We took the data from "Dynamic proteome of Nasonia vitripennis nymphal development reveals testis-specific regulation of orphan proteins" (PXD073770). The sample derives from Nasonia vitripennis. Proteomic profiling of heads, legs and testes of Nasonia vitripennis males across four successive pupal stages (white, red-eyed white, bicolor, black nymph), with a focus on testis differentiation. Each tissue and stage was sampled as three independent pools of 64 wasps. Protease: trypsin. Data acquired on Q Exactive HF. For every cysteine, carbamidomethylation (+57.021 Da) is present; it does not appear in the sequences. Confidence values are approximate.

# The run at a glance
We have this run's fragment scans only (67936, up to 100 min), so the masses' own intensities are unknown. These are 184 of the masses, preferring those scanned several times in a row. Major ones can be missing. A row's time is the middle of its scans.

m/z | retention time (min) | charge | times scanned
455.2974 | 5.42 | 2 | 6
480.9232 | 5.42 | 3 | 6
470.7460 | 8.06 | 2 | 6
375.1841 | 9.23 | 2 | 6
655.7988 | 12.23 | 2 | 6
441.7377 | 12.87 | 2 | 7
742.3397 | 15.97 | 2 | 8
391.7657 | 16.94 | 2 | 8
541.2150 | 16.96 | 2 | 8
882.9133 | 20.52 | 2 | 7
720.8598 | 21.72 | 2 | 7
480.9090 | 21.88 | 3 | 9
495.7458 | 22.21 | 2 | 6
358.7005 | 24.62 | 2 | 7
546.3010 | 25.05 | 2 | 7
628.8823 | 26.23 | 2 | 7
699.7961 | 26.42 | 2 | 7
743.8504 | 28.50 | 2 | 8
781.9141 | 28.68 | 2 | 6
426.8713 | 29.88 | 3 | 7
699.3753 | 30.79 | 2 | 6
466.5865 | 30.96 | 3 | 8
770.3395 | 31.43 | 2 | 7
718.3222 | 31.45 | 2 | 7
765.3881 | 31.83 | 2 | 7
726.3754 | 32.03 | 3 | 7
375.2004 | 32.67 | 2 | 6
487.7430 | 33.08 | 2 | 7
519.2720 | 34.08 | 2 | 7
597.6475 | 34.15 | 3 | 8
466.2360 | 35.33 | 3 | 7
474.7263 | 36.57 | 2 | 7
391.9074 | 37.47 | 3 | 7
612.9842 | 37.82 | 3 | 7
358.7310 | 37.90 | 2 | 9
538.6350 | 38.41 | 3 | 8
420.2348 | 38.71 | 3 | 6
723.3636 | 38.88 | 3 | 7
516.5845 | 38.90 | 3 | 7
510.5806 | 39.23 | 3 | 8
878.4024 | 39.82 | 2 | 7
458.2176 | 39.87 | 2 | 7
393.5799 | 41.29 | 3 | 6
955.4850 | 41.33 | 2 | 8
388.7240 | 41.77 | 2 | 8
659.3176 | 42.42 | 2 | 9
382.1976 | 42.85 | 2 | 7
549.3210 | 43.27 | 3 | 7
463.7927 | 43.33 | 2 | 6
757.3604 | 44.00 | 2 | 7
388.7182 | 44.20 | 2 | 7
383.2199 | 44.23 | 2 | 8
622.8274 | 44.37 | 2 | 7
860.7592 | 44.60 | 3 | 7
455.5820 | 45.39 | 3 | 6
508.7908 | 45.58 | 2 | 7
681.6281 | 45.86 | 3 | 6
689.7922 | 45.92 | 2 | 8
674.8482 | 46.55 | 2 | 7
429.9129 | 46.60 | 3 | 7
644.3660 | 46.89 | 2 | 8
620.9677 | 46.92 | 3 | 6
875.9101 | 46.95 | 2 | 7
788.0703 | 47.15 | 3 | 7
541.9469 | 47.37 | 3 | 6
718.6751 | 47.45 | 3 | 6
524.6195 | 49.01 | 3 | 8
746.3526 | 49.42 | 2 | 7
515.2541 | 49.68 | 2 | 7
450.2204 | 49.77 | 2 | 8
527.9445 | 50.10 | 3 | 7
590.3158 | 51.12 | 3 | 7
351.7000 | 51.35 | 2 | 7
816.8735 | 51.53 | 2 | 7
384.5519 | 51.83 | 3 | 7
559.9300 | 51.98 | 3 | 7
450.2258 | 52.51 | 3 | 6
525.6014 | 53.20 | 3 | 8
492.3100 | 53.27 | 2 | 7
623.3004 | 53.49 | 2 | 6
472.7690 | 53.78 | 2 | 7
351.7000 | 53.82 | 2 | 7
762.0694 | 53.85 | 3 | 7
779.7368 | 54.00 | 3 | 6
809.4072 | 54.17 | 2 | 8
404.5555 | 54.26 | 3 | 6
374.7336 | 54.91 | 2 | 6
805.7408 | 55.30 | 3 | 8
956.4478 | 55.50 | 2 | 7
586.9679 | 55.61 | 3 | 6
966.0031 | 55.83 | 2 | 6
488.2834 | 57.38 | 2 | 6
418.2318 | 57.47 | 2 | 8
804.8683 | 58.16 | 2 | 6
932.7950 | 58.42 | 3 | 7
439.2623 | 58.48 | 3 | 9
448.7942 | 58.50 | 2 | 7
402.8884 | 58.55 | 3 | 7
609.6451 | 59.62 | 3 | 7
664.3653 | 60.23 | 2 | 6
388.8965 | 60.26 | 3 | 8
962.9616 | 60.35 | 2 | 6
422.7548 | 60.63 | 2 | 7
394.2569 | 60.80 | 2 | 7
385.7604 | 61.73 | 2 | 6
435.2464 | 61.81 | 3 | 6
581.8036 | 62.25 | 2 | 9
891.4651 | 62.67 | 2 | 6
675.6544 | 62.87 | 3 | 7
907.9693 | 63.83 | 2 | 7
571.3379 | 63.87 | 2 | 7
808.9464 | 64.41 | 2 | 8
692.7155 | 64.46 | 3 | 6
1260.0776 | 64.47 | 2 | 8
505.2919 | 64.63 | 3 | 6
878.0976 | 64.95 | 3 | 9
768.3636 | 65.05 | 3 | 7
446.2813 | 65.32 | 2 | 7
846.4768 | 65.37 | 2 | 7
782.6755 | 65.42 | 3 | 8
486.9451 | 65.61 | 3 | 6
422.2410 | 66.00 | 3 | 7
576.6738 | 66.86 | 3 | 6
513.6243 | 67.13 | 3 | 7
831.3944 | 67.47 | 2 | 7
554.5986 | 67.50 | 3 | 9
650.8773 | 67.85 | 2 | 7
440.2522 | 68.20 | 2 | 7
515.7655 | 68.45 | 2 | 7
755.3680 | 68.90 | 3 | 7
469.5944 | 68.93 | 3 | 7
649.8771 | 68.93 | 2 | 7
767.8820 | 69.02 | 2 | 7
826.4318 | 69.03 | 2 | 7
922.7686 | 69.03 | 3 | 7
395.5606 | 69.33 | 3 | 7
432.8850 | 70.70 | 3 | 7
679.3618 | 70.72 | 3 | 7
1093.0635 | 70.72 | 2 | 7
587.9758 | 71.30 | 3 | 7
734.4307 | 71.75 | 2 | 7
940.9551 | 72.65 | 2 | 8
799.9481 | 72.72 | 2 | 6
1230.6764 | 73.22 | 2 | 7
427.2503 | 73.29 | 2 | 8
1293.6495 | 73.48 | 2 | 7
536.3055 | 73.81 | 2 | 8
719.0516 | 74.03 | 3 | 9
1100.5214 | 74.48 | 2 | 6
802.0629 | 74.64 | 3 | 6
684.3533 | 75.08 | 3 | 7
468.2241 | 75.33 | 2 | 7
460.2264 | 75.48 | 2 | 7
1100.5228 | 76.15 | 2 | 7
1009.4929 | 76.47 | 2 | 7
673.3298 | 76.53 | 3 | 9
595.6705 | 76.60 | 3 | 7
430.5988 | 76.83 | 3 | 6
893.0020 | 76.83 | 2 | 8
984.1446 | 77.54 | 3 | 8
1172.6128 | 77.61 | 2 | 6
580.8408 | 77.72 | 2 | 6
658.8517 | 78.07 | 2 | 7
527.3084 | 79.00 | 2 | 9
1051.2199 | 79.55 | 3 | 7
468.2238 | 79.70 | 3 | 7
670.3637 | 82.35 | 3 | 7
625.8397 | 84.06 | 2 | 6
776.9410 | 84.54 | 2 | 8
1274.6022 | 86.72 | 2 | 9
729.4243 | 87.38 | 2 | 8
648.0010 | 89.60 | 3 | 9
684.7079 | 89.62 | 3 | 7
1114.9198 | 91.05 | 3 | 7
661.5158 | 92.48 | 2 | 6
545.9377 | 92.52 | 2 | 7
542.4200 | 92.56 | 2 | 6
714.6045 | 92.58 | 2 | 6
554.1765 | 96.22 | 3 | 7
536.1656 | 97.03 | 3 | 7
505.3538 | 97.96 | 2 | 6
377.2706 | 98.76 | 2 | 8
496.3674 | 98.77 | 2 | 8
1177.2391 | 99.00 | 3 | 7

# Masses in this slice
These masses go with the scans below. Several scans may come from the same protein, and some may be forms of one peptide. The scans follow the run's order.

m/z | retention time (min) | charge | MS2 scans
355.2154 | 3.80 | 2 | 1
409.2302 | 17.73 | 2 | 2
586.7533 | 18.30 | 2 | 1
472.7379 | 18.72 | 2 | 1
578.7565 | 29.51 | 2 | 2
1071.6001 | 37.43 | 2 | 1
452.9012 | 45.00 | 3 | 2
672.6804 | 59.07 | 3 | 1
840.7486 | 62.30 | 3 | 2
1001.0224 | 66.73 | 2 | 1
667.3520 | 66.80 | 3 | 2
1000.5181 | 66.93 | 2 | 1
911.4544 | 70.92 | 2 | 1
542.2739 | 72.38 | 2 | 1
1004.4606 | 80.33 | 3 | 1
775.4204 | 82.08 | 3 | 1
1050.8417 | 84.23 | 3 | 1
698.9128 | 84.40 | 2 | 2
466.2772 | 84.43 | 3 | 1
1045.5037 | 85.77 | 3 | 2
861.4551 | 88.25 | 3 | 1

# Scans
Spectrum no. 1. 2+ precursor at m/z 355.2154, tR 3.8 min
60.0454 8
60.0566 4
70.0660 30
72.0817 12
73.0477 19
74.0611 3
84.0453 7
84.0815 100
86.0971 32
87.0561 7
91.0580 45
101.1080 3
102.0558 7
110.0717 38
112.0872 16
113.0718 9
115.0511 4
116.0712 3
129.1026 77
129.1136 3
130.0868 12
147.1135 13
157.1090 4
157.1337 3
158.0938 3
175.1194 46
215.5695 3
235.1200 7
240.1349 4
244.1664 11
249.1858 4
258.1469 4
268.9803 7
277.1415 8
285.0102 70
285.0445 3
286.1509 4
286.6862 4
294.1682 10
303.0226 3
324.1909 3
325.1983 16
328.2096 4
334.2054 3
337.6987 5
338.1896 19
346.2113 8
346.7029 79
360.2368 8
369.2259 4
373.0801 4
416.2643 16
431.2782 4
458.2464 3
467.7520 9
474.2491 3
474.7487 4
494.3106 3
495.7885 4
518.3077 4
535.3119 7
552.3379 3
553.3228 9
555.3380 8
Top hit: unknown

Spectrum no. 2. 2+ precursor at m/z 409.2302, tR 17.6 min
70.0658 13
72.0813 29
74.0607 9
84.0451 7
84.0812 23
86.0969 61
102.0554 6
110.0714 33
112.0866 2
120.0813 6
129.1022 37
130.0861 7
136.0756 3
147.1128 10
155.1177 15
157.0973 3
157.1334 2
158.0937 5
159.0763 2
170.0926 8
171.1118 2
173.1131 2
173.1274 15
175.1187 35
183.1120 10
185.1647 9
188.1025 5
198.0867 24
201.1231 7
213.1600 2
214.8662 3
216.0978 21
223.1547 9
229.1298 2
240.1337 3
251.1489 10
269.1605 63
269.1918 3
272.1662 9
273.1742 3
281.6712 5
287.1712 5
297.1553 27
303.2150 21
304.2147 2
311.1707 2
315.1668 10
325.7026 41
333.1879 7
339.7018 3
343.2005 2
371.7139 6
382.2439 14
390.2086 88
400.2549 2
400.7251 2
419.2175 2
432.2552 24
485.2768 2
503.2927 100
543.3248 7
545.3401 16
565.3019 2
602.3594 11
Top hit: GGTVIGSAR, 0.99
From: ATP-dependent 6-phosphofructokinase (100115310, A0A7M7HAR5)
Explained peaks: y1+ +R = 175.1187, y3+ +SA = 333.1879, y4+ +G = 390.2086, y5+ +I = 503.2927, y6+ +V = 602.3594, b3+ +GGT = 216.0978, b4+ +V = 315.1668, y1-NH3+ = 158.0937, y2-NH3+ = 229.1298, y7-H2O++ = 343.2005, y8-H2O++ = 371.7139, b3-H2O+ = 198.0867, b4-H2O+ = 297.1553, a3+ = 188.1025, a4+ = 287.1712, int GT = 159.0763, int IG = 171.1118, int TV-CO = 173.1274, int TV-H2O = 183.1120, int VI-CO = 185.1647, int TV = 201.1231, int VI = 213.1600, V immonium = 72.0813, T immonium = 74.0607, L/I immonium = 86.0969, R-NH3 immonium = 112.0866

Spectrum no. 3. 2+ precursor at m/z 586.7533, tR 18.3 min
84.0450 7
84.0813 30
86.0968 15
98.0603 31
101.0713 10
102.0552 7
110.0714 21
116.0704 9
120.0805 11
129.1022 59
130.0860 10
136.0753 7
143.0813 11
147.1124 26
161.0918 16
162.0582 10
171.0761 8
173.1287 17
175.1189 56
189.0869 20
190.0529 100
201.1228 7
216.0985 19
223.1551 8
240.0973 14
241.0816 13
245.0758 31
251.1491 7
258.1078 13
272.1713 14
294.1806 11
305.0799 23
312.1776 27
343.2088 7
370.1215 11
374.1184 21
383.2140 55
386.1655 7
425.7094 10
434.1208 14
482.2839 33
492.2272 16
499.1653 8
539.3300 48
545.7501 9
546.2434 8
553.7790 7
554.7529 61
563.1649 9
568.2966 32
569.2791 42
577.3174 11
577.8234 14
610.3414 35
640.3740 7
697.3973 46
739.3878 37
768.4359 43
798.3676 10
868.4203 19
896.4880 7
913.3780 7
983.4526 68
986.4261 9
Top hit: (ac)-M(ox)DEEQVAHR, 0.99
From: ATP-dependent 6-phosphofructokinase (100115310, A0A7M7HAR5)
Explained peaks: y1+ +R = 175.1189, y2+ +H = 312.1776, y3+ +A = 383.2140, y4+ +V = 482.2839, y5+ +Q = 610.3414, y6+ +E = 739.3878, y7+ +E = 868.4203, y8+ +D = 983.4526, y8++ = 492.2272, b1+ +(ac)-M(ox) = 190.0529, b2+ +D = 305.0799, b3+ +E = 434.1208, b4+ +E = 563.1649, y7-H2O++ = 425.7094, b2-CH4SO+ = 241.0816, b3-CH4SO+ = 370.1215, b4-CH4SO+ = 499.1653, a1+ = 162.0582, prec-CH4SO++ = 554.7529, int DEE = 374.1184, E-H2O immonium = 84.0450, Q immonium = 101.0713, E immonium = 102.0552, H immonium = 110.0714
Probably co-isolated: STSQAGTPVAPR, charge 2, m/z 586.31; its peaks: b2+ = 189.0869, y2+ = 272.1713, y3+ = 343.2088, y5+ = 539.3300, y6+ = 640.3740, y7+ = 697.3973, y8+ = 768.4359, y9+ = 896.4880

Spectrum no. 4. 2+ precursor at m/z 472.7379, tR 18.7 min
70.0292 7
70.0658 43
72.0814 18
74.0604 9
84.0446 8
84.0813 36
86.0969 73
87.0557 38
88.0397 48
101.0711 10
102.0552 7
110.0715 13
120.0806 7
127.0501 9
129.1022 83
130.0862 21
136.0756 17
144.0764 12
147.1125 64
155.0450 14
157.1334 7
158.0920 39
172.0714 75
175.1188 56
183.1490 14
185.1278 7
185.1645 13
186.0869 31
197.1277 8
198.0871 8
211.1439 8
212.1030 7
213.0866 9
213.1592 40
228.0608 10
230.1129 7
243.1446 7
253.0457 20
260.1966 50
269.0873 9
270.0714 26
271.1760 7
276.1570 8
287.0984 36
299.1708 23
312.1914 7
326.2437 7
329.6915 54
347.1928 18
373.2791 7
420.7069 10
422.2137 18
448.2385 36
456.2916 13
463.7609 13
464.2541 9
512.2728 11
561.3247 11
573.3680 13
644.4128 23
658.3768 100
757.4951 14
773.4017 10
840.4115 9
Top hit: NGDPITAEK, 0.99
From: ATP-dependent 6-phosphofructokinase (100115310, A0A7M7HAR5)
Explained peaks: y1+ +K = 147.1125, y2+ +E = 276.1570, y3+ +A = 347.1928, y4+ +T = 448.2385, y5+ +I = 561.3247, y6+ +P = 658.3768, y6++ = 329.6915, y7+ +D = 773.4017, b2+ +NG = 172.0714, b3+ +D = 287.0984, y1-H2O+ = 129.1022, y1-NH3+ = 130.0862, b2-NH3+ = 155.0450, b3-H2O+ = 269.0873, b3-NH3+ = 270.0714, a1+ = 87.0557, a2+ = 144.0764, int PI-CO = 183.1490, int PI = 211.1439, int DP = 213.0866, int PIT = 312.1914, int PITAE = 512.2728, P immonium = 70.0658, T immonium = 74.0604, E-H2O immonium = 84.0446, K-NH3 immonium = 84.0813, L/I immonium = 86.0969, D immonium = 88.0397, E immonium = 102.0552
Probably co-isolated: NALAAINKK, charge 2, m/z 471.79; its peaks: b2+ = 186.0869, b3+ = 299.1708, y5+ = 573.3680, y6+ = 644.4128, y7+ = 757.4951

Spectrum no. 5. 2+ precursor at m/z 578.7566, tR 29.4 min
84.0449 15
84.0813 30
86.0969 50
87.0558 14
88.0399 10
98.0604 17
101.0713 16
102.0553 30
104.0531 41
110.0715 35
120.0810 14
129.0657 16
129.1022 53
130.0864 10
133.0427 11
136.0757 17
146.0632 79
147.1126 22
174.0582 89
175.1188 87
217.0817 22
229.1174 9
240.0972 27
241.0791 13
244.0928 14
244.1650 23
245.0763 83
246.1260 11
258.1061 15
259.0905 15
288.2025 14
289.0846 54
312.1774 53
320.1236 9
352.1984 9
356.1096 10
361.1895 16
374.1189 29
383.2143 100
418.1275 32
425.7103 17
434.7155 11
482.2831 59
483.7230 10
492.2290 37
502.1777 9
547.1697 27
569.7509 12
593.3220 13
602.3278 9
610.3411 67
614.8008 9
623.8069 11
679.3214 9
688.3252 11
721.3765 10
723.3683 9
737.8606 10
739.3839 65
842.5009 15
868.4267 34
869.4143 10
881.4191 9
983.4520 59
Compared with scan 3, the neutral mass is about 15.99 Da lighter. The peaks in common include that scan's y2+, y3+, y4+, y5+, y6+, y7+, y8+ and y8++. Shifted by that mass: that scan's b1+ to 174.0582, b2+ to 289.0846, b3+ to 418.1275, b4+ to 547.1697.
Top hit: (ac)-MDEEQVAHR, 0.99
From: ATP-dependent 6-phosphofructokinase (100115310, A0A7M7HAR5)
Explained peaks: y1+ +R = 175.1188, y2+ +H = 312.1774, y3+ +A = 383.2143, y4+ +V = 482.2831, y5+ +Q = 610.3411, y6+ +E = 739.3839, y7+ +E = 868.4267, y7++ = 434.7155, y8+ +D = 983.4520, y8++ = 492.2290, b1+ +(ac)-M = 174.0582, b2+ +D = 289.0846, b3+ +E = 418.1275, b4+ +E = 547.1697, y6-H2O+ = 721.3765, y6-H2O++ = 361.1895, y7-H2O++ = 425.7103, a1+ = 146.0632, prec-H2O++ = 569.7509, int DE-CO = 217.0817, int EQ-H2O = 240.0972, int DE = 245.0763, int EQ = 258.1061, int EE = 259.0905, int DEE-H2O = 356.1096, int DEE = 374.1189, int DEEQ = 502.1777, E-H2O immonium = 84.0449, D immonium = 88.0399, Q immonium = 101.0713, E immonium = 102.0553, M immonium = 104.0531, H immonium = 110.0715

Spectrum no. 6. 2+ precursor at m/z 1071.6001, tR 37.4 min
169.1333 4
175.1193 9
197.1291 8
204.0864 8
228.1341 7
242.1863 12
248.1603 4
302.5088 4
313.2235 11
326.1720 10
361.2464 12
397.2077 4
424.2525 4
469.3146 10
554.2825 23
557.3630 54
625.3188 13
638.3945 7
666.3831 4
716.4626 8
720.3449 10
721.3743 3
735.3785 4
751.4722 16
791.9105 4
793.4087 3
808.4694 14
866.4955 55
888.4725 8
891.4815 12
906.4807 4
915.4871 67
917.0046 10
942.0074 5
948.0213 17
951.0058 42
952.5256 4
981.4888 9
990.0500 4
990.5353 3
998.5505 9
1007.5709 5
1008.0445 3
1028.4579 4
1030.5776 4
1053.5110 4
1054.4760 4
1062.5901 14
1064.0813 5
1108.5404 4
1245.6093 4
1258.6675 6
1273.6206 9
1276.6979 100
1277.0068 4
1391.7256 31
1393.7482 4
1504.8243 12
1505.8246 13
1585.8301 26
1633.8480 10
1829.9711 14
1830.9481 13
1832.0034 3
Top hit: LKAPVEIDPNKEGGHPVLTK, 0.99
From: ATP-dependent 6-phosphofructokinase (100115310, A0A7M7HAR5)
Explained peaks: y2+ +TK = 248.1603, y3+ +L = 361.2464, y5+ +PV = 557.3630, y8+ +GGH = 808.4694, y12+ = 1276.6979, y14+ +ID = 1504.8243, y15+ +E = 1633.8480, y17+ +PV = 1829.9711, y17++ = 915.4871, y18++ +A = 951.0058, b2+ +LK = 242.1863, b3+ +A = 313.2235, b6+ +PVE = 638.3945, b7+ +I = 751.4722, b8+ +D = 866.4955, b15+ = 1585.8301, b15++ = 793.4087, b17++ +PV = 891.4815, b18++ +L = 948.0213, b19++ +T = 998.5505, y12-H2O+ = 1258.6675, y17-H2O++ = 906.4807, y18-H2O++ = 942.0074, prec-H2O++ = 1062.5901, int PV-CO = 169.1333, int PV = 197.1291, int PVE = 326.1720, int APVE = 397.2077, int PVEID = 554.2825, y14+ isotope = 1505.8246

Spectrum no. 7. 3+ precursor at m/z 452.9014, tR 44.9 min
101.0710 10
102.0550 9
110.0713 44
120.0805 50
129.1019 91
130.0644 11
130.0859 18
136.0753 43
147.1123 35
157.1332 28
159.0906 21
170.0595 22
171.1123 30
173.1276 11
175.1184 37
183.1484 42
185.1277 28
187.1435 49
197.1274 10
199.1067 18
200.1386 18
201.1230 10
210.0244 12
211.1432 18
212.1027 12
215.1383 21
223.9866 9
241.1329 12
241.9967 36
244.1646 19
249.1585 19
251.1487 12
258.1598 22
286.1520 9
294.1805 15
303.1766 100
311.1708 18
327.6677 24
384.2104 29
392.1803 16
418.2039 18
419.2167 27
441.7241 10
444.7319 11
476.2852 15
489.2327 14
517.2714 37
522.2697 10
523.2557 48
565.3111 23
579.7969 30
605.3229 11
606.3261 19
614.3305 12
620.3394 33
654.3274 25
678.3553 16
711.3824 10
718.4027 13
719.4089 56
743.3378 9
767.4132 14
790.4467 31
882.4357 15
Top hit: TPLYDLHVDQR, 0.99
From: Protein MEMO1 (100120583, A0A7M7H8Y8)
Explained peaks: y1+ +R = 175.1184, y2+ +Q = 303.1766, y3+ +D = 418.2039, y4+ +V = 517.2714, y5+ +H = 654.3274, y5++ = 327.6677, y6+ +L = 767.4132, y6++ = 384.2104, y7+ +D = 882.4357, y7++ = 441.7241, y8++ +Y = 523.2557, y9++ +L = 579.7969, y10+++ +P = 419.2167, b2+ +TP = 199.1067, y2-NH3+ = 286.1520, b3-H2O+ = 294.1805, a2+ = 171.1123, int LYD = 392.1803, int PLYD = 489.2327, Q immonium = 101.0710, H immonium = 110.0713, Y immonium = 136.0753

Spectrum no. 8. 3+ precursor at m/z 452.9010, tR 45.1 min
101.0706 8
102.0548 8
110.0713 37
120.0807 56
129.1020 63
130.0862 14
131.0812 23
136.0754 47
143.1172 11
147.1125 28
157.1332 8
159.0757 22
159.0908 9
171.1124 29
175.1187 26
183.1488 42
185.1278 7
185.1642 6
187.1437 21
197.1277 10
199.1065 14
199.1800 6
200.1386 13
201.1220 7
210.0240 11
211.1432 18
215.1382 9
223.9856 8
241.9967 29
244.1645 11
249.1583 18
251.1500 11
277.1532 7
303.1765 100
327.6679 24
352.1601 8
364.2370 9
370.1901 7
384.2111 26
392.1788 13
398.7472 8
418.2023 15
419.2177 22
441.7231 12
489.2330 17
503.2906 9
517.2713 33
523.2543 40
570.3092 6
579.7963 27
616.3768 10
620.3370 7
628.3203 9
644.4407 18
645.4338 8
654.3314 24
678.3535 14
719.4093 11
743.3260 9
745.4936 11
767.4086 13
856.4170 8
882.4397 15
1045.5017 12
The same precursor as scan 7 and at about the same time. The peaks in common include that scan's y5++, y6+, y6++, y7+, y7++, y8++, y9++ and y10+++.
Top hit: TPLYDLHVDQR, 0.99
From: Protein MEMO1 (100120583, A0A7M7H8Y8)
Explained peaks: y1+ +R = 175.1187, y2+ +Q = 303.1765, y3+ +D = 418.2023, y4+ +V = 517.2713, y5+ +H = 654.3314, y5++ = 327.6679, y6+ +L = 767.4086, y6++ = 384.2111, y7+ +D = 882.4397, y7++ = 441.7231, y8+ +Y = 1045.5017, y8++ = 523.2543, y9++ +L = 579.7963, y10++ +P = 628.3203, y10+++ = 419.2177, b2+ +TP = 199.1065, a2+ = 171.1124, int PL-CO = 183.1488, int PL = 211.1432, int LY-CO = 249.1583, int LH = 251.1500, int LY = 277.1532, int HVD = 352.1601, int LYD = 392.1788, int PLYD = 489.2330, Q immonium = 101.0706, H immonium = 110.0713, Y immonium = 136.0754

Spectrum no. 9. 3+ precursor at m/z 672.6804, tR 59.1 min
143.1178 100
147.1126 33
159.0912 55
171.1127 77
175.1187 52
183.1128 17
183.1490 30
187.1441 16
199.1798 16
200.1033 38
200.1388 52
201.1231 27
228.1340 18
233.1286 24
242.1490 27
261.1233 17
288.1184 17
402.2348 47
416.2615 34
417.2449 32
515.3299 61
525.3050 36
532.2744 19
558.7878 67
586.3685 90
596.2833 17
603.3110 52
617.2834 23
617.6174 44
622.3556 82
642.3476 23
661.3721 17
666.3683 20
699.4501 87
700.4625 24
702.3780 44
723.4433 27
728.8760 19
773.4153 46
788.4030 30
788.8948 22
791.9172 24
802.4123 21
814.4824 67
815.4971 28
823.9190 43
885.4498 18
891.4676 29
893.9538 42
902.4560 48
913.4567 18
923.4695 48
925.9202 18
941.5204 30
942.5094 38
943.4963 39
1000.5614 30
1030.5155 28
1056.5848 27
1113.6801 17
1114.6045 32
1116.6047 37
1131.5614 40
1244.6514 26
Top hit: AVAQAM(ox)ADKNWDLAVQLR, 0.99
From: ATP-dependent 6-phosphofructokinase (100115310, A0A7M7HAR5)
Explained peaks: y1+ +R = 175.1187, y3+ +QL = 416.2615, y4+ +V = 515.3299, y5+ +A = 586.3685, y6+ +L = 699.4501, y7+ +D = 814.4824, y8+ +W = 1000.5614, y9+ +N = 1114.6045, y13++ = 788.4030, y14++ +A = 823.9190, y16++ +AQ = 923.4695, b2+ +AV = 171.1127, b3+ +A = 242.1490, y14-CH4SO++ = 791.9172, y16-CH4SO++ = 891.4676, a2+ = 143.1178, W immonium = 159.0912
Probably co-isolated: KVEGDLKLTQEAVADLER, charge 3, m/z 672.03; its peaks: y3+ = 417.2449, y4+ = 532.2744, y5+ = 603.3110, b6+ = 642.3476, y6+ = 702.3780, y7+ = 773.4153, y8+ = 902.4560, y9+ = 1030.5155, y10+ = 1131.5614, y11+ = 1244.6514

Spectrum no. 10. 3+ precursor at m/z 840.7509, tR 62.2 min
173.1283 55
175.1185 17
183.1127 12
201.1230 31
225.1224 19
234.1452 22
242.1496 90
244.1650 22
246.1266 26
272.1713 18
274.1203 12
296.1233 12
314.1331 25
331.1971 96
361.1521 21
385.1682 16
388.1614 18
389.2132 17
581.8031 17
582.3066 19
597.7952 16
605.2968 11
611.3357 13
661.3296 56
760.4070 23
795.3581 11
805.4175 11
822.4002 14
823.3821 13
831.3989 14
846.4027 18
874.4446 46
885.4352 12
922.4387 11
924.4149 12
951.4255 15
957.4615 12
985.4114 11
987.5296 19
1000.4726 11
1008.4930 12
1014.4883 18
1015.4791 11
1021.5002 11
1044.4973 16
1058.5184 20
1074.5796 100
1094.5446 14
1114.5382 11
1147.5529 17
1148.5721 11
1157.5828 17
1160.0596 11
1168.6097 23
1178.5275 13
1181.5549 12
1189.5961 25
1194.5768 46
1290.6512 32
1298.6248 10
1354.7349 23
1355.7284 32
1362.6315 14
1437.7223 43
Top hit: none found
Part of the spectrum fits: TVCIEKDPTLGGTCLNVGCIPSK, charge 3, m/z 840.41; its peaks: b2+ = 201.1230, y2+ = 234.1452, y3+ = 331.1971, b3+ = 361.1521, y6+ = 661.3296, y7+ = 760.4070, b7+ = 846.4027, y8+ = 874.4446, y9+ = 987.5296, b9+ = 1044.4973, y10+ = 1147.5529, b10+ = 1157.5828

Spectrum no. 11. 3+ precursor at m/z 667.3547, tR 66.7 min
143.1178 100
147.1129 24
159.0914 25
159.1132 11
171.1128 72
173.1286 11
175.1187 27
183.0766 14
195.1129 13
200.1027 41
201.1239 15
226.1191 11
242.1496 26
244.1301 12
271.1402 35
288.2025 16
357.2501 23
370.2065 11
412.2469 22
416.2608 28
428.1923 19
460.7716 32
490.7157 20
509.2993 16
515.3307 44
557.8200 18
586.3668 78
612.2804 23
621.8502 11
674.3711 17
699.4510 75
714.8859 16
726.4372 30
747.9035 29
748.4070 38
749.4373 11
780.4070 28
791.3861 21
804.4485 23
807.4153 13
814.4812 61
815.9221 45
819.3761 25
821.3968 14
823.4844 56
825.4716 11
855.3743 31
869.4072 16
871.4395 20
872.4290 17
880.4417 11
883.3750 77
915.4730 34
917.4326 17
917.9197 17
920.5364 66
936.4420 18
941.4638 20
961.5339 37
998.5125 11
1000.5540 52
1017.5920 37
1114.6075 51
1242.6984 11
Compared with scan 9, this peptide measures about 15.98 Da lighter. The peaks in common include scan 9's y1+, y3+, y4+, y5+, y6+, y7+, y8+ and y9+. Shifted by that mass, divided by the ion's charge: that scan's y13++ to 780.4070, y14++ to 815.9221, y16++ to 915.4730.
Top hit: AVAQAMADKNWDLAVQLR, 0.90
From: ATP-dependent 6-phosphofructokinase (100115310, A0A7M7HAR5)
Explained peaks: y1+ +R = 175.1187, y2+ +L = 288.2025, y3+ +Q = 416.2608, y4+ +V = 515.3307, y5+ +A = 586.3668, y6+ +L = 699.4510, y7+ +D = 814.4812, y8+ +W = 1000.5540, y9+ +N = 1114.6075, y10+ +K = 1242.6984, y10++ = 621.8502, y12++ +AD = 714.8859, y13++ +M = 780.4070, y14++ +A = 815.9221, y16++ +AQ = 915.4730, b2+ +AV = 171.1128, b3+ +A = 242.1496, b4+ +Q = 370.2065, y14-NH3++ = 807.4153, y15-NH3++ = 871.4395, a2+ = 143.1178, int AQ = 200.1027, int DK = 244.1301, int AQA = 271.1402, W immonium = 159.0914
Probably co-isolated: M(ox)FGRDPYPPPPPPPFLR, charge 3, m/z 666.34; its peaks: y7+ = 823.4844, b7+ = 883.3750, y8+ = 920.5364, y9+ = 1017.5920

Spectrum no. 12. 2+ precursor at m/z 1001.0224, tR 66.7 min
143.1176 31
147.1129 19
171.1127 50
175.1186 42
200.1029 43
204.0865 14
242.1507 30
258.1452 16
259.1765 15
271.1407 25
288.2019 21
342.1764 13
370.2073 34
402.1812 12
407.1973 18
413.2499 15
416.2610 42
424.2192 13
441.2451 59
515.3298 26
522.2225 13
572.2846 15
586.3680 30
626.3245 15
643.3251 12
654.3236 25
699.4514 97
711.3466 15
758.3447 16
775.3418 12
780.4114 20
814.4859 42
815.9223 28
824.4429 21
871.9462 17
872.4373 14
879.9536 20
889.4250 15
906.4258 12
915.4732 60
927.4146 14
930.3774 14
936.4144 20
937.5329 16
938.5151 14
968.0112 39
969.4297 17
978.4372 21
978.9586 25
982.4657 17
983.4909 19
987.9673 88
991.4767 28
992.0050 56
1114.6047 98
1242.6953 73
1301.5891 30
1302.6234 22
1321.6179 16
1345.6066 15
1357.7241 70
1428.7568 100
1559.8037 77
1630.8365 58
Top hit: AVAQAMADKNWDLAVQLR via the M+1 peak, 0.99
From: ATP-dependent 6-phosphofructokinase (100115310, A0A7M7HAR5)
Explained peaks: y1+ +R = 175.1186, y2+ +L = 288.2019, y3+ +Q = 416.2610, y4+ +V = 515.3298, y5+ +A = 586.3680, y6+ +L = 699.4514, y7+ +D = 814.4859, y9+ +NW = 1114.6047, y10+ +K = 1242.6953, y11+ +D = 1357.7241, y12+ +A = 1428.7568, y13+ +M = 1559.8037, y13++ = 780.4114, y14+ +A = 1630.8365, y14++ = 815.9223, y15++ +Q = 879.9536, y16++ +A = 915.4732, b2+ +AV = 171.1127, b3+ +A = 242.1507, b4+ +Q = 370.2073, b5+ +A = 441.2451, b6+ +M = 572.2846, b7+ +A = 643.3251, b8+ +D = 758.3447, b12+ = 1301.5891, b5-NH3+ = 424.2192, b10-H2O+ = 982.4657, a2+ = 143.1176, a5+ = 413.2499, prec-NH3++ = 992.0050, int AQ = 200.1029, int AQA = 271.1407, int AQAM = 402.1812

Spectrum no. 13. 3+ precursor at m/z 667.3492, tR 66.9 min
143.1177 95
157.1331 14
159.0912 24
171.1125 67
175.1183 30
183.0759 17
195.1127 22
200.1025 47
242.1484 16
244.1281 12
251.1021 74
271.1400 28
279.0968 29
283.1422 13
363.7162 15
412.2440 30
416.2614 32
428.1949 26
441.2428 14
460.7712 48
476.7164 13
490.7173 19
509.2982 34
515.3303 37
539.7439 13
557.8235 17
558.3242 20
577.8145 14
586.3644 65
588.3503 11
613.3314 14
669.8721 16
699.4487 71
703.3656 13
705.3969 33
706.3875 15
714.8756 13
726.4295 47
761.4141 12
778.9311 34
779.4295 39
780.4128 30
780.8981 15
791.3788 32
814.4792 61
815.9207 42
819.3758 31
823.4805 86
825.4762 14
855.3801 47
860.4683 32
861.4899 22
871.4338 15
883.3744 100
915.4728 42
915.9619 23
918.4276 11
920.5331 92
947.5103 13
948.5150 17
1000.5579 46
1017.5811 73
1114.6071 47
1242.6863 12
The same precursor as scan 11 and at about the same time. The peaks in common include that scan's y7+, y8+, y9+, y10+, y12++, y13++, y14++ and y16++.
Top hit: AVAQAMADKNWDLAVQLR, 0.99
From: ATP-dependent 6-phosphofructokinase (100115310, A0A7M7HAR5)
Explained peaks: y1+ +R = 175.1183, y3+ +QL = 416.2614, y4+ +V = 515.3303, y5+ +A = 586.3644, y6+ +L = 699.4487, y7+ +D = 814.4792, y8+ +W = 1000.5579, y9+ +N = 1114.6071, y10+ +K = 1242.6863, y12++ +AD = 714.8756, y13++ +M = 780.4128, y14++ +A = 815.9207, y16++ +AQ = 915.4728, b2+ +AV = 171.1125, b3+ +A = 242.1484, b5+ +QA = 441.2428, y10-NH3++ = 613.3314, y15-NH3++ = 871.4338, a2+ = 143.1177, int AQA = 271.1400, W immonium = 159.0912
Probably co-isolated: M(ox)FGRDPYPPPPPPPFLR, charge 3, m/z 666.34; its peaks: y6+ = 726.4295, y7+ = 823.4805, b7+ = 883.3744, y8+ = 920.5331, y9+ = 1017.5811

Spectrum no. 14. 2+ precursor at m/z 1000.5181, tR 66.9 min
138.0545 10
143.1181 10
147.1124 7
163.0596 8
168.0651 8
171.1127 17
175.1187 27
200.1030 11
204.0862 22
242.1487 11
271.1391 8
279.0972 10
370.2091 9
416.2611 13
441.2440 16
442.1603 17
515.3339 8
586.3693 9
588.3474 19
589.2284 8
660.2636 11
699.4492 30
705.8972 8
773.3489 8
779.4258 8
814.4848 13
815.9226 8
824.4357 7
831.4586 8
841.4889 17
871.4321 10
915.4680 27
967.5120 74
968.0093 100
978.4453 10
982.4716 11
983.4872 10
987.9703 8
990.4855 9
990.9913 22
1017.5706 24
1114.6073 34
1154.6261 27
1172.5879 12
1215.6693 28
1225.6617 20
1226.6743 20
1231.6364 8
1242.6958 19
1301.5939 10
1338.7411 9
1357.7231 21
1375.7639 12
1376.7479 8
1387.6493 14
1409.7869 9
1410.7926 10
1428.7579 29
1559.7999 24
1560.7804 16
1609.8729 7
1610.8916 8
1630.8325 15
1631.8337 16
The same neutral mass as scan 13, in a different charge state and at about the same time. The peaks in common include scan 13's y4+, y5+, y6+, y7+, y9+, y10+, y14++ and y16++.
Top hit: AVAQAMADKNWDLAVQLR, 0.99
From: ATP-dependent 6-phosphofructokinase (100115310, A0A7M7HAR5)
Explained peaks: y1+ +R = 175.1187, y3+ +QL = 416.2611, y4+ +V = 515.3339, y5+ +A = 586.3693, y6+ +L = 699.4492, y7+ +D = 814.4848, y9+ +NW = 1114.6073, y10+ +K = 1242.6958, y11+ +D = 1357.7231, y12+ +A = 1428.7579, y13+ +M = 1559.7999, y14+ +A = 1630.8325, y14++ = 815.9226, y16++ +AQ = 915.4680, b2+ +AV = 171.1127, b3+ +A = 242.1487, b4+ +Q = 370.2091, b5+ +A = 441.2440, b12+ = 1301.5939, y10-NH3+ = 1225.6617, y15-NH3++ = 871.4321, b10-H2O+ = 982.4716, a2+ = 143.1181, int AQA = 271.1391, y10-NH3+ isotope = 1226.6743, y14+ isotope = 1631.8337
Probably co-isolated: DYYFALAHSVKDNLVSR, charge 2, m/z 999.51; its peaks: b2+ = 279.0972, b3+ = 442.1603, y5+ = 588.3474, b4+ = 589.2284, b5+ = 660.2636, b6+ = 773.3489, y9+ = 1017.5706, y10+ = 1154.6261, y12+ = 1338.7411, y13+ = 1409.7869

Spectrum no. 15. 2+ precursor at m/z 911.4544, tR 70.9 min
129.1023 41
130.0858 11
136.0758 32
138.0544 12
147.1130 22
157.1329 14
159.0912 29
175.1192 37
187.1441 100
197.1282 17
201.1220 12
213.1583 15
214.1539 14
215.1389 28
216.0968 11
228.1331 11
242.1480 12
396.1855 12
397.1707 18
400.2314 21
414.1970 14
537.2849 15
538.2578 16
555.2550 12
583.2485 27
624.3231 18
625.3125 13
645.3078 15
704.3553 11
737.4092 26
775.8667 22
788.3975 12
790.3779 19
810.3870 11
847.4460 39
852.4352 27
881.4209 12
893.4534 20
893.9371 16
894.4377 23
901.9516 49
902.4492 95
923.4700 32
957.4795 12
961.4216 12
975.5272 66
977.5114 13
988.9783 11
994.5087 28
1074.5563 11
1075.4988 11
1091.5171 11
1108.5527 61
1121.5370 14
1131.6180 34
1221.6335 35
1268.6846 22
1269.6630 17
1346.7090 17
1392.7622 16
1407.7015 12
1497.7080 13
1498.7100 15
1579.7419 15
Top hit: QLGDWLNAADLSHGPAR via the M+1 peak, 0.99
From: Protein MEMO1 (100120583, A0A7M7H8Y8)
Explained peaks: y1+ +R = 175.1192, y4+ +GPA = 400.2314, y5+ +H = 537.2849, y6+ +S = 624.3231, y7+ +L = 737.4092, y8+ +D = 852.4352, y9+ +A = 923.4700, y10+ +A = 994.5087, y11+ +N = 1108.5527, y12+ +L = 1221.6335, y13+ +W = 1407.7015, y13++ = 704.3553, y15+ +GD = 1579.7419, y15++ = 790.3779, b2+ +QL = 242.1480, b4+ +GD = 414.1970, y11-NH3+ = 1091.5171, b4-H2O+ = 396.1855, b4-NH3+ = 397.1707, b5-NH3+ = 583.2485, b7-NH3+ = 810.3870, b8-NH3+ = 881.4209, a2+ = 214.1539, prec-H2O++ = 901.9516, prec-NH3++ = 902.4492, int LS = 201.1220, int LN = 228.1331, W immonium = 159.0912

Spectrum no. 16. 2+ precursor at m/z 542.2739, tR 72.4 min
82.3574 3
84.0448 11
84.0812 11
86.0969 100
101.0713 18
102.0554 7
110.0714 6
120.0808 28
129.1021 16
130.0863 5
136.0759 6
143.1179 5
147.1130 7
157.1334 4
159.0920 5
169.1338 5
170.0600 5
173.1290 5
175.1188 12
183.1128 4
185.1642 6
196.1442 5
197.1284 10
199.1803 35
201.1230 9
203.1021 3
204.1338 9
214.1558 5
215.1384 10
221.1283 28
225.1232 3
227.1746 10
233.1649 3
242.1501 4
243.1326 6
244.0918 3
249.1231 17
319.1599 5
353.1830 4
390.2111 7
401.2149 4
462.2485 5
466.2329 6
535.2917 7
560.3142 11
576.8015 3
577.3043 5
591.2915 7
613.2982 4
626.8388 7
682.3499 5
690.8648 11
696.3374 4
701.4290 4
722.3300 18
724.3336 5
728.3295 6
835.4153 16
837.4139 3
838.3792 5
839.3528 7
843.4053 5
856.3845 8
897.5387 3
Top hit: TFIMEVMGR, 0.90
From: ATP-dependent 6-phosphofructokinase (100115310, A0A7M7HAR5)
Explained peaks: y1+ +R = 175.1188, y4+ +VMG = 462.2485, y5+ +E = 591.2915, y6+ +M = 722.3300, y7+ +I = 835.4153, b2+ +TF = 249.1231, a2+ = 221.1283, E-H2O immonium = 84.0448, L/I immonium = 86.0969, E immonium = 102.0554, F immonium = 120.0808

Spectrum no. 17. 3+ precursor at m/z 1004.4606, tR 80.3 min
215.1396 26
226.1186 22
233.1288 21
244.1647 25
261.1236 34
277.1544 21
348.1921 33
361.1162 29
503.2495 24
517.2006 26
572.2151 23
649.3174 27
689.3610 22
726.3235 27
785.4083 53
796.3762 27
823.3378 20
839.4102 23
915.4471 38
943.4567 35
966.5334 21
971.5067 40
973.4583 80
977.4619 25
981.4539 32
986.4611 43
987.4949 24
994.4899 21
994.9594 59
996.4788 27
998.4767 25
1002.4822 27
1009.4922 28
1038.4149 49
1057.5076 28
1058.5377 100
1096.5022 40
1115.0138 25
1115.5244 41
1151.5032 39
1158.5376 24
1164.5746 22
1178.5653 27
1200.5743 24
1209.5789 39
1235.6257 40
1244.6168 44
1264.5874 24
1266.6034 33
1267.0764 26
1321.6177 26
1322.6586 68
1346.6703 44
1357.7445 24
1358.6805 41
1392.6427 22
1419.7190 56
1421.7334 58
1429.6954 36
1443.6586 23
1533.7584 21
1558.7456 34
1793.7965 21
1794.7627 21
Top hit: EGYQGM(ox)VDGGDNIVEANWSSVSCIIHR via the M+2 peak, 0.90
From: ATP-dependent 6-phosphofructokinase (100115310, A0A7M7HAR5)
Explained peaks: y6+ = 785.4083, y8+ +SV = 971.5067, y9+ +S = 1058.5377, y10+ +W = 1244.6168, y11+ +N = 1358.6805, y12+ +A = 1429.6954, y13+ +E = 1558.7456, y19++ = 1057.5076, y20++ +D = 1115.0138, y21++ +V = 1164.5746, y23++ +GM(ox) = 1266.6034, y24-H2O++ = 1321.6177, b5-H2O+ = 517.2006, y20++ isotope = 1115.5244

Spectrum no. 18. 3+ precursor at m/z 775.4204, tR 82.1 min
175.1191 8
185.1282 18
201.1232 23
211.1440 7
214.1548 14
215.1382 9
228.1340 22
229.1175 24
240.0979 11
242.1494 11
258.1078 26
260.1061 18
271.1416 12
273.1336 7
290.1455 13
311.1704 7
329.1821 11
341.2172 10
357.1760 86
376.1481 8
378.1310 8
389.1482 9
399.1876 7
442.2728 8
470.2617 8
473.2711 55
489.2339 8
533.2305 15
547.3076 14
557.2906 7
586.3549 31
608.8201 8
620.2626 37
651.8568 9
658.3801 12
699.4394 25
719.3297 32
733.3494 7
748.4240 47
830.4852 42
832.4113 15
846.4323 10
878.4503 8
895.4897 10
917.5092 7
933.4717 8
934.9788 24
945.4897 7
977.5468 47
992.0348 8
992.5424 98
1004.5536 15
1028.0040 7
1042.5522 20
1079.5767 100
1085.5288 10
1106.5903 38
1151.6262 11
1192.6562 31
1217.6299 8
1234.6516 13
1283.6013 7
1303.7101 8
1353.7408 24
Top hit: LNIIIVAEGALDRN(deam)GDPITAEK via the M+1 peak, 0.20; else LNIIIVAEGALDRNGDPITAEK via the M+2 peak, 0.15; else LN(deam)IIIVAEGALDRNGDPITAEK via the M+1 peak, 0.10
The extra dalton could be deamidation or an isotope peak.
From: ATP-dependent 6-phosphofructokinase (100115310, A0A7M7HAR5), if the peptide is right
Explained peaks (first sequence): y6+ = 658.3801, y19++ = 992.0348, b2+ +LN = 228.1340, b3+ +I = 341.2172, y3-H2O+ = 329.1821, y19++ isotope = 992.5424

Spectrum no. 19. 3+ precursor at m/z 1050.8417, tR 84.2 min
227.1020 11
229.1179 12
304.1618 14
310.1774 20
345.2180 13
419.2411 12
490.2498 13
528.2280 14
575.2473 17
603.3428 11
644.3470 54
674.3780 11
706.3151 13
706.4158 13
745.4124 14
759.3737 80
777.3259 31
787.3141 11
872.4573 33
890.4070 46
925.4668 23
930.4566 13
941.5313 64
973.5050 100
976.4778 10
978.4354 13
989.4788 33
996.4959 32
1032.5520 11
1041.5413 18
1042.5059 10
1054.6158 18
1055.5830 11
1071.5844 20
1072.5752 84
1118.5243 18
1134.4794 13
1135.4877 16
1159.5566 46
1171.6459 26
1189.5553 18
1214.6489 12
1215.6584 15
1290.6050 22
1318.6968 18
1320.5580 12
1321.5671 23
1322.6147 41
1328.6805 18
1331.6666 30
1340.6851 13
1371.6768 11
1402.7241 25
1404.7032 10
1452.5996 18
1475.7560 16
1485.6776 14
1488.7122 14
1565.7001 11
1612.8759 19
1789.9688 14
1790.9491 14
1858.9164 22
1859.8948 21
Top hit: M(ox)GAEAVMALVEATPETEACVVTLDGNQAVR via the M+2 peak, 0.90; else MGAEAVM(ox)ALVEATPETEACVVTLDGNQAVR via the M+2 peak, 0.10
Localization is not certain.
From: ATP-dependent 6-phosphofructokinase (100115310, A0A7M7HAR5)
Explained peaks (first sequence): y6+ = 644.3470, y7+ +D = 759.3737, y8+ +L = 872.4573, y9+ +T = 973.5050, y10+ +V = 1072.5752, y11+ +V = 1171.6459, y12+ +C = 1331.6666, y13+ +A = 1402.7241, y17+ = 1858.9164, b6+ = 575.2473, b8+ +MA = 777.3259, b9+ +L = 890.4070, b10+ +V = 989.4788, b11+ +E = 1118.5243, b12+ +A = 1189.5553, b13+ +T = 1290.6050, int PE = 227.1020, int VE = 229.1179, int PETEA = 528.2280

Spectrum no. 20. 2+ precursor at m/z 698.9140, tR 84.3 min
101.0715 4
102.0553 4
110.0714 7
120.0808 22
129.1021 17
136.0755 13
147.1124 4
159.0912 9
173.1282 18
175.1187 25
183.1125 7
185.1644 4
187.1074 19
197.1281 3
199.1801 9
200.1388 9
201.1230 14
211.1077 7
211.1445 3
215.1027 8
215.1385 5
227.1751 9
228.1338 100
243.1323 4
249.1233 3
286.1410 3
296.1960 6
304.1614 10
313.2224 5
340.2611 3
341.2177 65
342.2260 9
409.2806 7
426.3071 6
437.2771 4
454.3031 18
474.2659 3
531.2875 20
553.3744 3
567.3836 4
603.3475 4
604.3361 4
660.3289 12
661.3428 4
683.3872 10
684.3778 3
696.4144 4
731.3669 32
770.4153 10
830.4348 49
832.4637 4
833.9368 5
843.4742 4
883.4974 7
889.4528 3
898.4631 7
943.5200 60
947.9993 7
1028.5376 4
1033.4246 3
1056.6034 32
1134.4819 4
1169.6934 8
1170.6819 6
Top hit: LNIIIVAEGALDR, 0.99
From: ATP-dependent 6-phosphofructokinase (100115310, A0A7M7HAR5)
Explained peaks: y1+ +R = 175.1187, y4+ +ALD = 474.2659, y5+ +G = 531.2875, y6+ +E = 660.3289, y7+ +A = 731.3669, y8+ +V = 830.4348, y9+ +I = 943.5200, y10+ +I = 1056.6034, y11+ +I = 1169.6934, b2+ +LN = 228.1338, b3+ +I = 341.2177, b4+ +I = 454.3031, b5+ +I = 567.3836, b2-NH3+ = 211.1077, b4-NH3+ = 437.2771, a2+ = 200.1388, a3+ = 313.2224, a4+ = 426.3071, int II-CO = 199.1801, int II = 227.1751, int III = 340.2611, E immonium = 102.0553

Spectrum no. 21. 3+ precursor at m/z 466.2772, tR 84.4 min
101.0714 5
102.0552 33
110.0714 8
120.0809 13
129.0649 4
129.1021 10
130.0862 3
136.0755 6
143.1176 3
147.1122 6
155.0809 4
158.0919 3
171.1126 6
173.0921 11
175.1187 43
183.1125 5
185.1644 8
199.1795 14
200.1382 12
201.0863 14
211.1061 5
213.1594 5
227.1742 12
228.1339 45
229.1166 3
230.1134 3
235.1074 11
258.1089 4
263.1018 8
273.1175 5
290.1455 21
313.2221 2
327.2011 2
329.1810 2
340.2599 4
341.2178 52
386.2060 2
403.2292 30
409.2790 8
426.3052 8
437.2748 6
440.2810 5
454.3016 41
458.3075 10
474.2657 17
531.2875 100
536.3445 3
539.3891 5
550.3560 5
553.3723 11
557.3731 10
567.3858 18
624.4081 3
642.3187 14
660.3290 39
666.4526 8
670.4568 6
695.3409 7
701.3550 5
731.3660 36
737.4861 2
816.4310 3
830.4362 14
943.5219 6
The same neutral mass as scan 20, at another charge and at about the same time. The peaks in common include scan 20's b5+, y1+, y4+, y5+, y6+, y7+, y8+ and y9+.
Top hit: LNIIIVAEGALDR, 0.99
From: ATP-dependent 6-phosphofructokinase (100115310, A0A7M7HAR5)
Explained peaks: y1+ +R = 175.1187, y2+ +D = 290.1455, y3+ +L = 403.2292, y4+ +A = 474.2657, y5+ +G = 531.2875, y6+ +E = 660.3290, y7+ +A = 731.3660, y8+ +V = 830.4362, y9+ +I = 943.5219, b2+ +LN = 228.1339, b3+ +I = 341.2178, b4+ +I = 454.3016, b5+ +I = 567.3858, b6+ +V = 666.4526, b7+ +A = 737.4861, y1-NH3+ = 158.0919, y2-NH3+ = 273.1175, y3-NH3+ = 386.2060, y6-H2O+ = 642.3187, b2-NH3+ = 211.1061, b4-NH3+ = 437.2748, b5-NH3+ = 550.3560, a2+ = 200.1382, a3+ = 313.2221, a4+ = 426.3052, a5+ = 539.3891, int GA-CO = 101.0714, int GA = 129.0649, int VA-CO = 143.1176, int VA = 171.1126, int AE-CO = 173.0921, int IV-CO = 185.1644, int II-CO = 199.1795, int AE = 201.0863, int IV = 213.1594, int II = 227.1742, int LD = 229.1166, int AEG = 258.1089, int III = 340.2599, E immonium = 102.0552

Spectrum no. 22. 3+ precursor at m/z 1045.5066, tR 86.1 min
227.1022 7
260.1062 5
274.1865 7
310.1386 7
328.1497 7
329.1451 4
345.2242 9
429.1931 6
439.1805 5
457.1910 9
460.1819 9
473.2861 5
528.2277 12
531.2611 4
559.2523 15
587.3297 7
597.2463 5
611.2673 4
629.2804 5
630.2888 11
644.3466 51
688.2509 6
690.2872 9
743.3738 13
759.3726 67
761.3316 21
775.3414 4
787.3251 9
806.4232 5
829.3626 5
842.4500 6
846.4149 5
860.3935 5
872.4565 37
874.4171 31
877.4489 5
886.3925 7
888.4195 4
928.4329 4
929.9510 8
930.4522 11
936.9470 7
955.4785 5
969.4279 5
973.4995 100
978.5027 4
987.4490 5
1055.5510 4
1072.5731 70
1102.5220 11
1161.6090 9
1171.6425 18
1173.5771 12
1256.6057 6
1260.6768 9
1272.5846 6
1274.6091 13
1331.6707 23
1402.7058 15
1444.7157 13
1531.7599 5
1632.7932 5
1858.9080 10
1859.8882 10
Top hit: MGAEAVMALVEATPETEACVVTLDGNQAVR via the M+2 peak, 0.99
From: ATP-dependent 6-phosphofructokinase (100115310, A0A7M7HAR5)
Explained peaks: y2+ +VR = 274.1865, y3+ +A = 345.2242, y4+ +Q = 473.2861, y5+ +N = 587.3297, y6+ +G = 644.3466, y7+ +D = 759.3726, y8+ +L = 872.4565, y10+ +VT = 1072.5731, y11+ +V = 1171.6425, y12+ +C = 1331.6707, y13+ +A = 1402.7058, y14+ +E = 1531.7599, y15+ +T = 1632.7932, y17+ +PE = 1858.9080, y17++ = 929.9510, b3+ +MGA = 260.1062, b5+ +EA = 460.1819, b6+ +V = 559.2523, b7+ +M = 690.2872, b8+ +A = 761.3316, b9+ +L = 874.4171, b11+ +VE = 1102.5220, b12+ +A = 1173.5771, b13+ +T = 1274.6091, y10-NH3+ = 1055.5510, b10-H2O+ = 955.4785, b13-H2O+ = 1256.6057, a6+ = 531.2611, a9+ = 846.4149, int PE = 227.1022, int TPE-H2O = 310.1386, int TPE = 328.1497, int GAEA = 329.1451, int PETE = 457.1910, int PETEA = 528.2277, y17++ isotope = 930.4522

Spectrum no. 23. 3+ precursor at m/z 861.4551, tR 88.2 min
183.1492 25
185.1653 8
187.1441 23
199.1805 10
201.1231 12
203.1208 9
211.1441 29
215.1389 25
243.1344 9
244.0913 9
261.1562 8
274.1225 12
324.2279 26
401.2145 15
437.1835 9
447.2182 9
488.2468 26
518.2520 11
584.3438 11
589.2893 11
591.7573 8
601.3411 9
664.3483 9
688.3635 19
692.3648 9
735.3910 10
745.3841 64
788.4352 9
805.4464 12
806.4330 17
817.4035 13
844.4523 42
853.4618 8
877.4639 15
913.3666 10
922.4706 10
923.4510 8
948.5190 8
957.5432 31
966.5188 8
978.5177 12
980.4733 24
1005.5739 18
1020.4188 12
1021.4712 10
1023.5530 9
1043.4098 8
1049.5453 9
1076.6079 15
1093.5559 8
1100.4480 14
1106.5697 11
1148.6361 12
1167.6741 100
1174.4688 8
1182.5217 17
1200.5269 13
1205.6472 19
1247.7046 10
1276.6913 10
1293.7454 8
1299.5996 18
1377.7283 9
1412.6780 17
Top hit: VMEDFKDSFTVIPILVGSLSPER via the M+3 peak, 0.90
From: Protein MEMO1 (100120583, A0A7M7H8Y8)
Explained peaks: y3+ +PER = 401.2145, y4+ +S = 488.2468, y6+ +SL = 688.3635, y7+ +G = 745.3841, y8+ +V = 844.4523, y9+ +L = 957.5432, y11+ +PI = 1167.6741, y11++ = 584.3438, b10+ = 1200.5269, b11+ +V = 1299.5996, b12+ +I = 1412.6780, b10-H2O+ = 1182.5217, b10-H2O++ = 591.7573, a2+ = 203.1208, int IPI = 324.2279

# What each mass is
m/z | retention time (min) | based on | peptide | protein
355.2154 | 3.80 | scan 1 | no label | -
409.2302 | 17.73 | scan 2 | GGTVIGSAR | ATP-dependent 6-phosphofructokinase (A0A7M7HAR5)
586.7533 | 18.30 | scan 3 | (ac)-M(ox)DEEQVAHR | ATP-dependent 6-phosphofructokinase (A0A7M7HAR5)
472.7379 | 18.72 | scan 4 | NGDPITAEK | ATP-dependent 6-phosphofructokinase (A0A7M7HAR5)
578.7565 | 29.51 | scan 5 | (ac)-MDEEQVAHR | ATP-dependent 6-phosphofructokinase (A0A7M7HAR5)
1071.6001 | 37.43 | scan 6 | LKAPVEIDPNKEGGHPVLTK | ATP-dependent 6-phosphofructokinase (A0A7M7HAR5)
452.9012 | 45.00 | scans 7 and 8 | TPLYDLHVDQR | Protein MEMO1 (A0A7M7H8Y8)
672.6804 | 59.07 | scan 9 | AVAQAM(ox)ADKNWDLAVQLR | ATP-dependent 6-phosphofructokinase (A0A7M7HAR5)
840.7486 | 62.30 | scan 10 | no label | -
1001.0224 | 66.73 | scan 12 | AVAQAMADKNWDLAVQLR via the M+1 peak | ATP-dependent 6-phosphofructokinase (A0A7M7HAR5)
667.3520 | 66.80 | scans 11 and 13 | AVAQAMADKNWDLAVQLR | ATP-dependent 6-phosphofructokinase (A0A7M7HAR5)
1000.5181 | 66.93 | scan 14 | AVAQAMADKNWDLAVQLR | ATP-dependent 6-phosphofructokinase (A0A7M7HAR5)
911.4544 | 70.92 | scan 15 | QLGDWLNAADLSHGPAR via the M+1 peak | Protein MEMO1 (A0A7M7H8Y8)
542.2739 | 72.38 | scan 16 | TFIMEVMGR | ATP-dependent 6-phosphofructokinase (A0A7M7HAR5)
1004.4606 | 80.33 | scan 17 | EGYQGM(ox)VDGGDNIVEANWSSVSCIIHR via the M+2 peak | ATP-dependent 6-phosphofructokinase (A0A7M7HAR5)
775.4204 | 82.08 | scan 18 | LNIIIVAEGALDRN(deam)GDPITAEK via the M+1 peak (only a guess) | ATP-dependent 6-phosphofructokinase (A0A7M7HAR5), if the peptide is right
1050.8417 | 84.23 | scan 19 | M(ox)GAEAVMALVEATPETEACVVTLDGNQAVR via the M+2 peak (site uncertain) | ATP-dependent 6-phosphofructokinase (A0A7M7HAR5)
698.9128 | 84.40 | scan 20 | LNIIIVAEGALDR | ATP-dependent 6-phosphofructokinase (A0A7M7HAR5)
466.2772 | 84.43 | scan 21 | LNIIIVAEGALDR | ATP-dependent 6-phosphofructokinase (A0A7M7HAR5)
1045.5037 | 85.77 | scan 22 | MGAEAVMALVEATPETEACVVTLDGNQAVR via the M+2 peak | ATP-dependent 6-phosphofructokinase (A0A7M7HAR5)
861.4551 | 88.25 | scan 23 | VMEDFKDSFTVIPILVGSLSPER via the M+3 peak | Protein MEMO1 (A0A7M7H8Y8)

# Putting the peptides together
- Scans 2, 3, 4, 5, 6, 9, 11, 12, 13, 14, 16, 17, 19, 20, 21 and 22: 9 peptides of ATP-dependent 6-phosphofructokinase (100115310, A0A7M7HAR5). These scans cover residues 1-9, 56-91, 205-213, 260-281, 319-348, 360-377 and 394-413 of its 804 residues. Scan 18 may belong here too.
- Scans 7, 8, 15 and 23: 3 peptides of Protein MEMO1 (100120583, A0A7M7H8Y8). These scans cover residues 24-40, 95-105 and 140-162 of its 296 residues.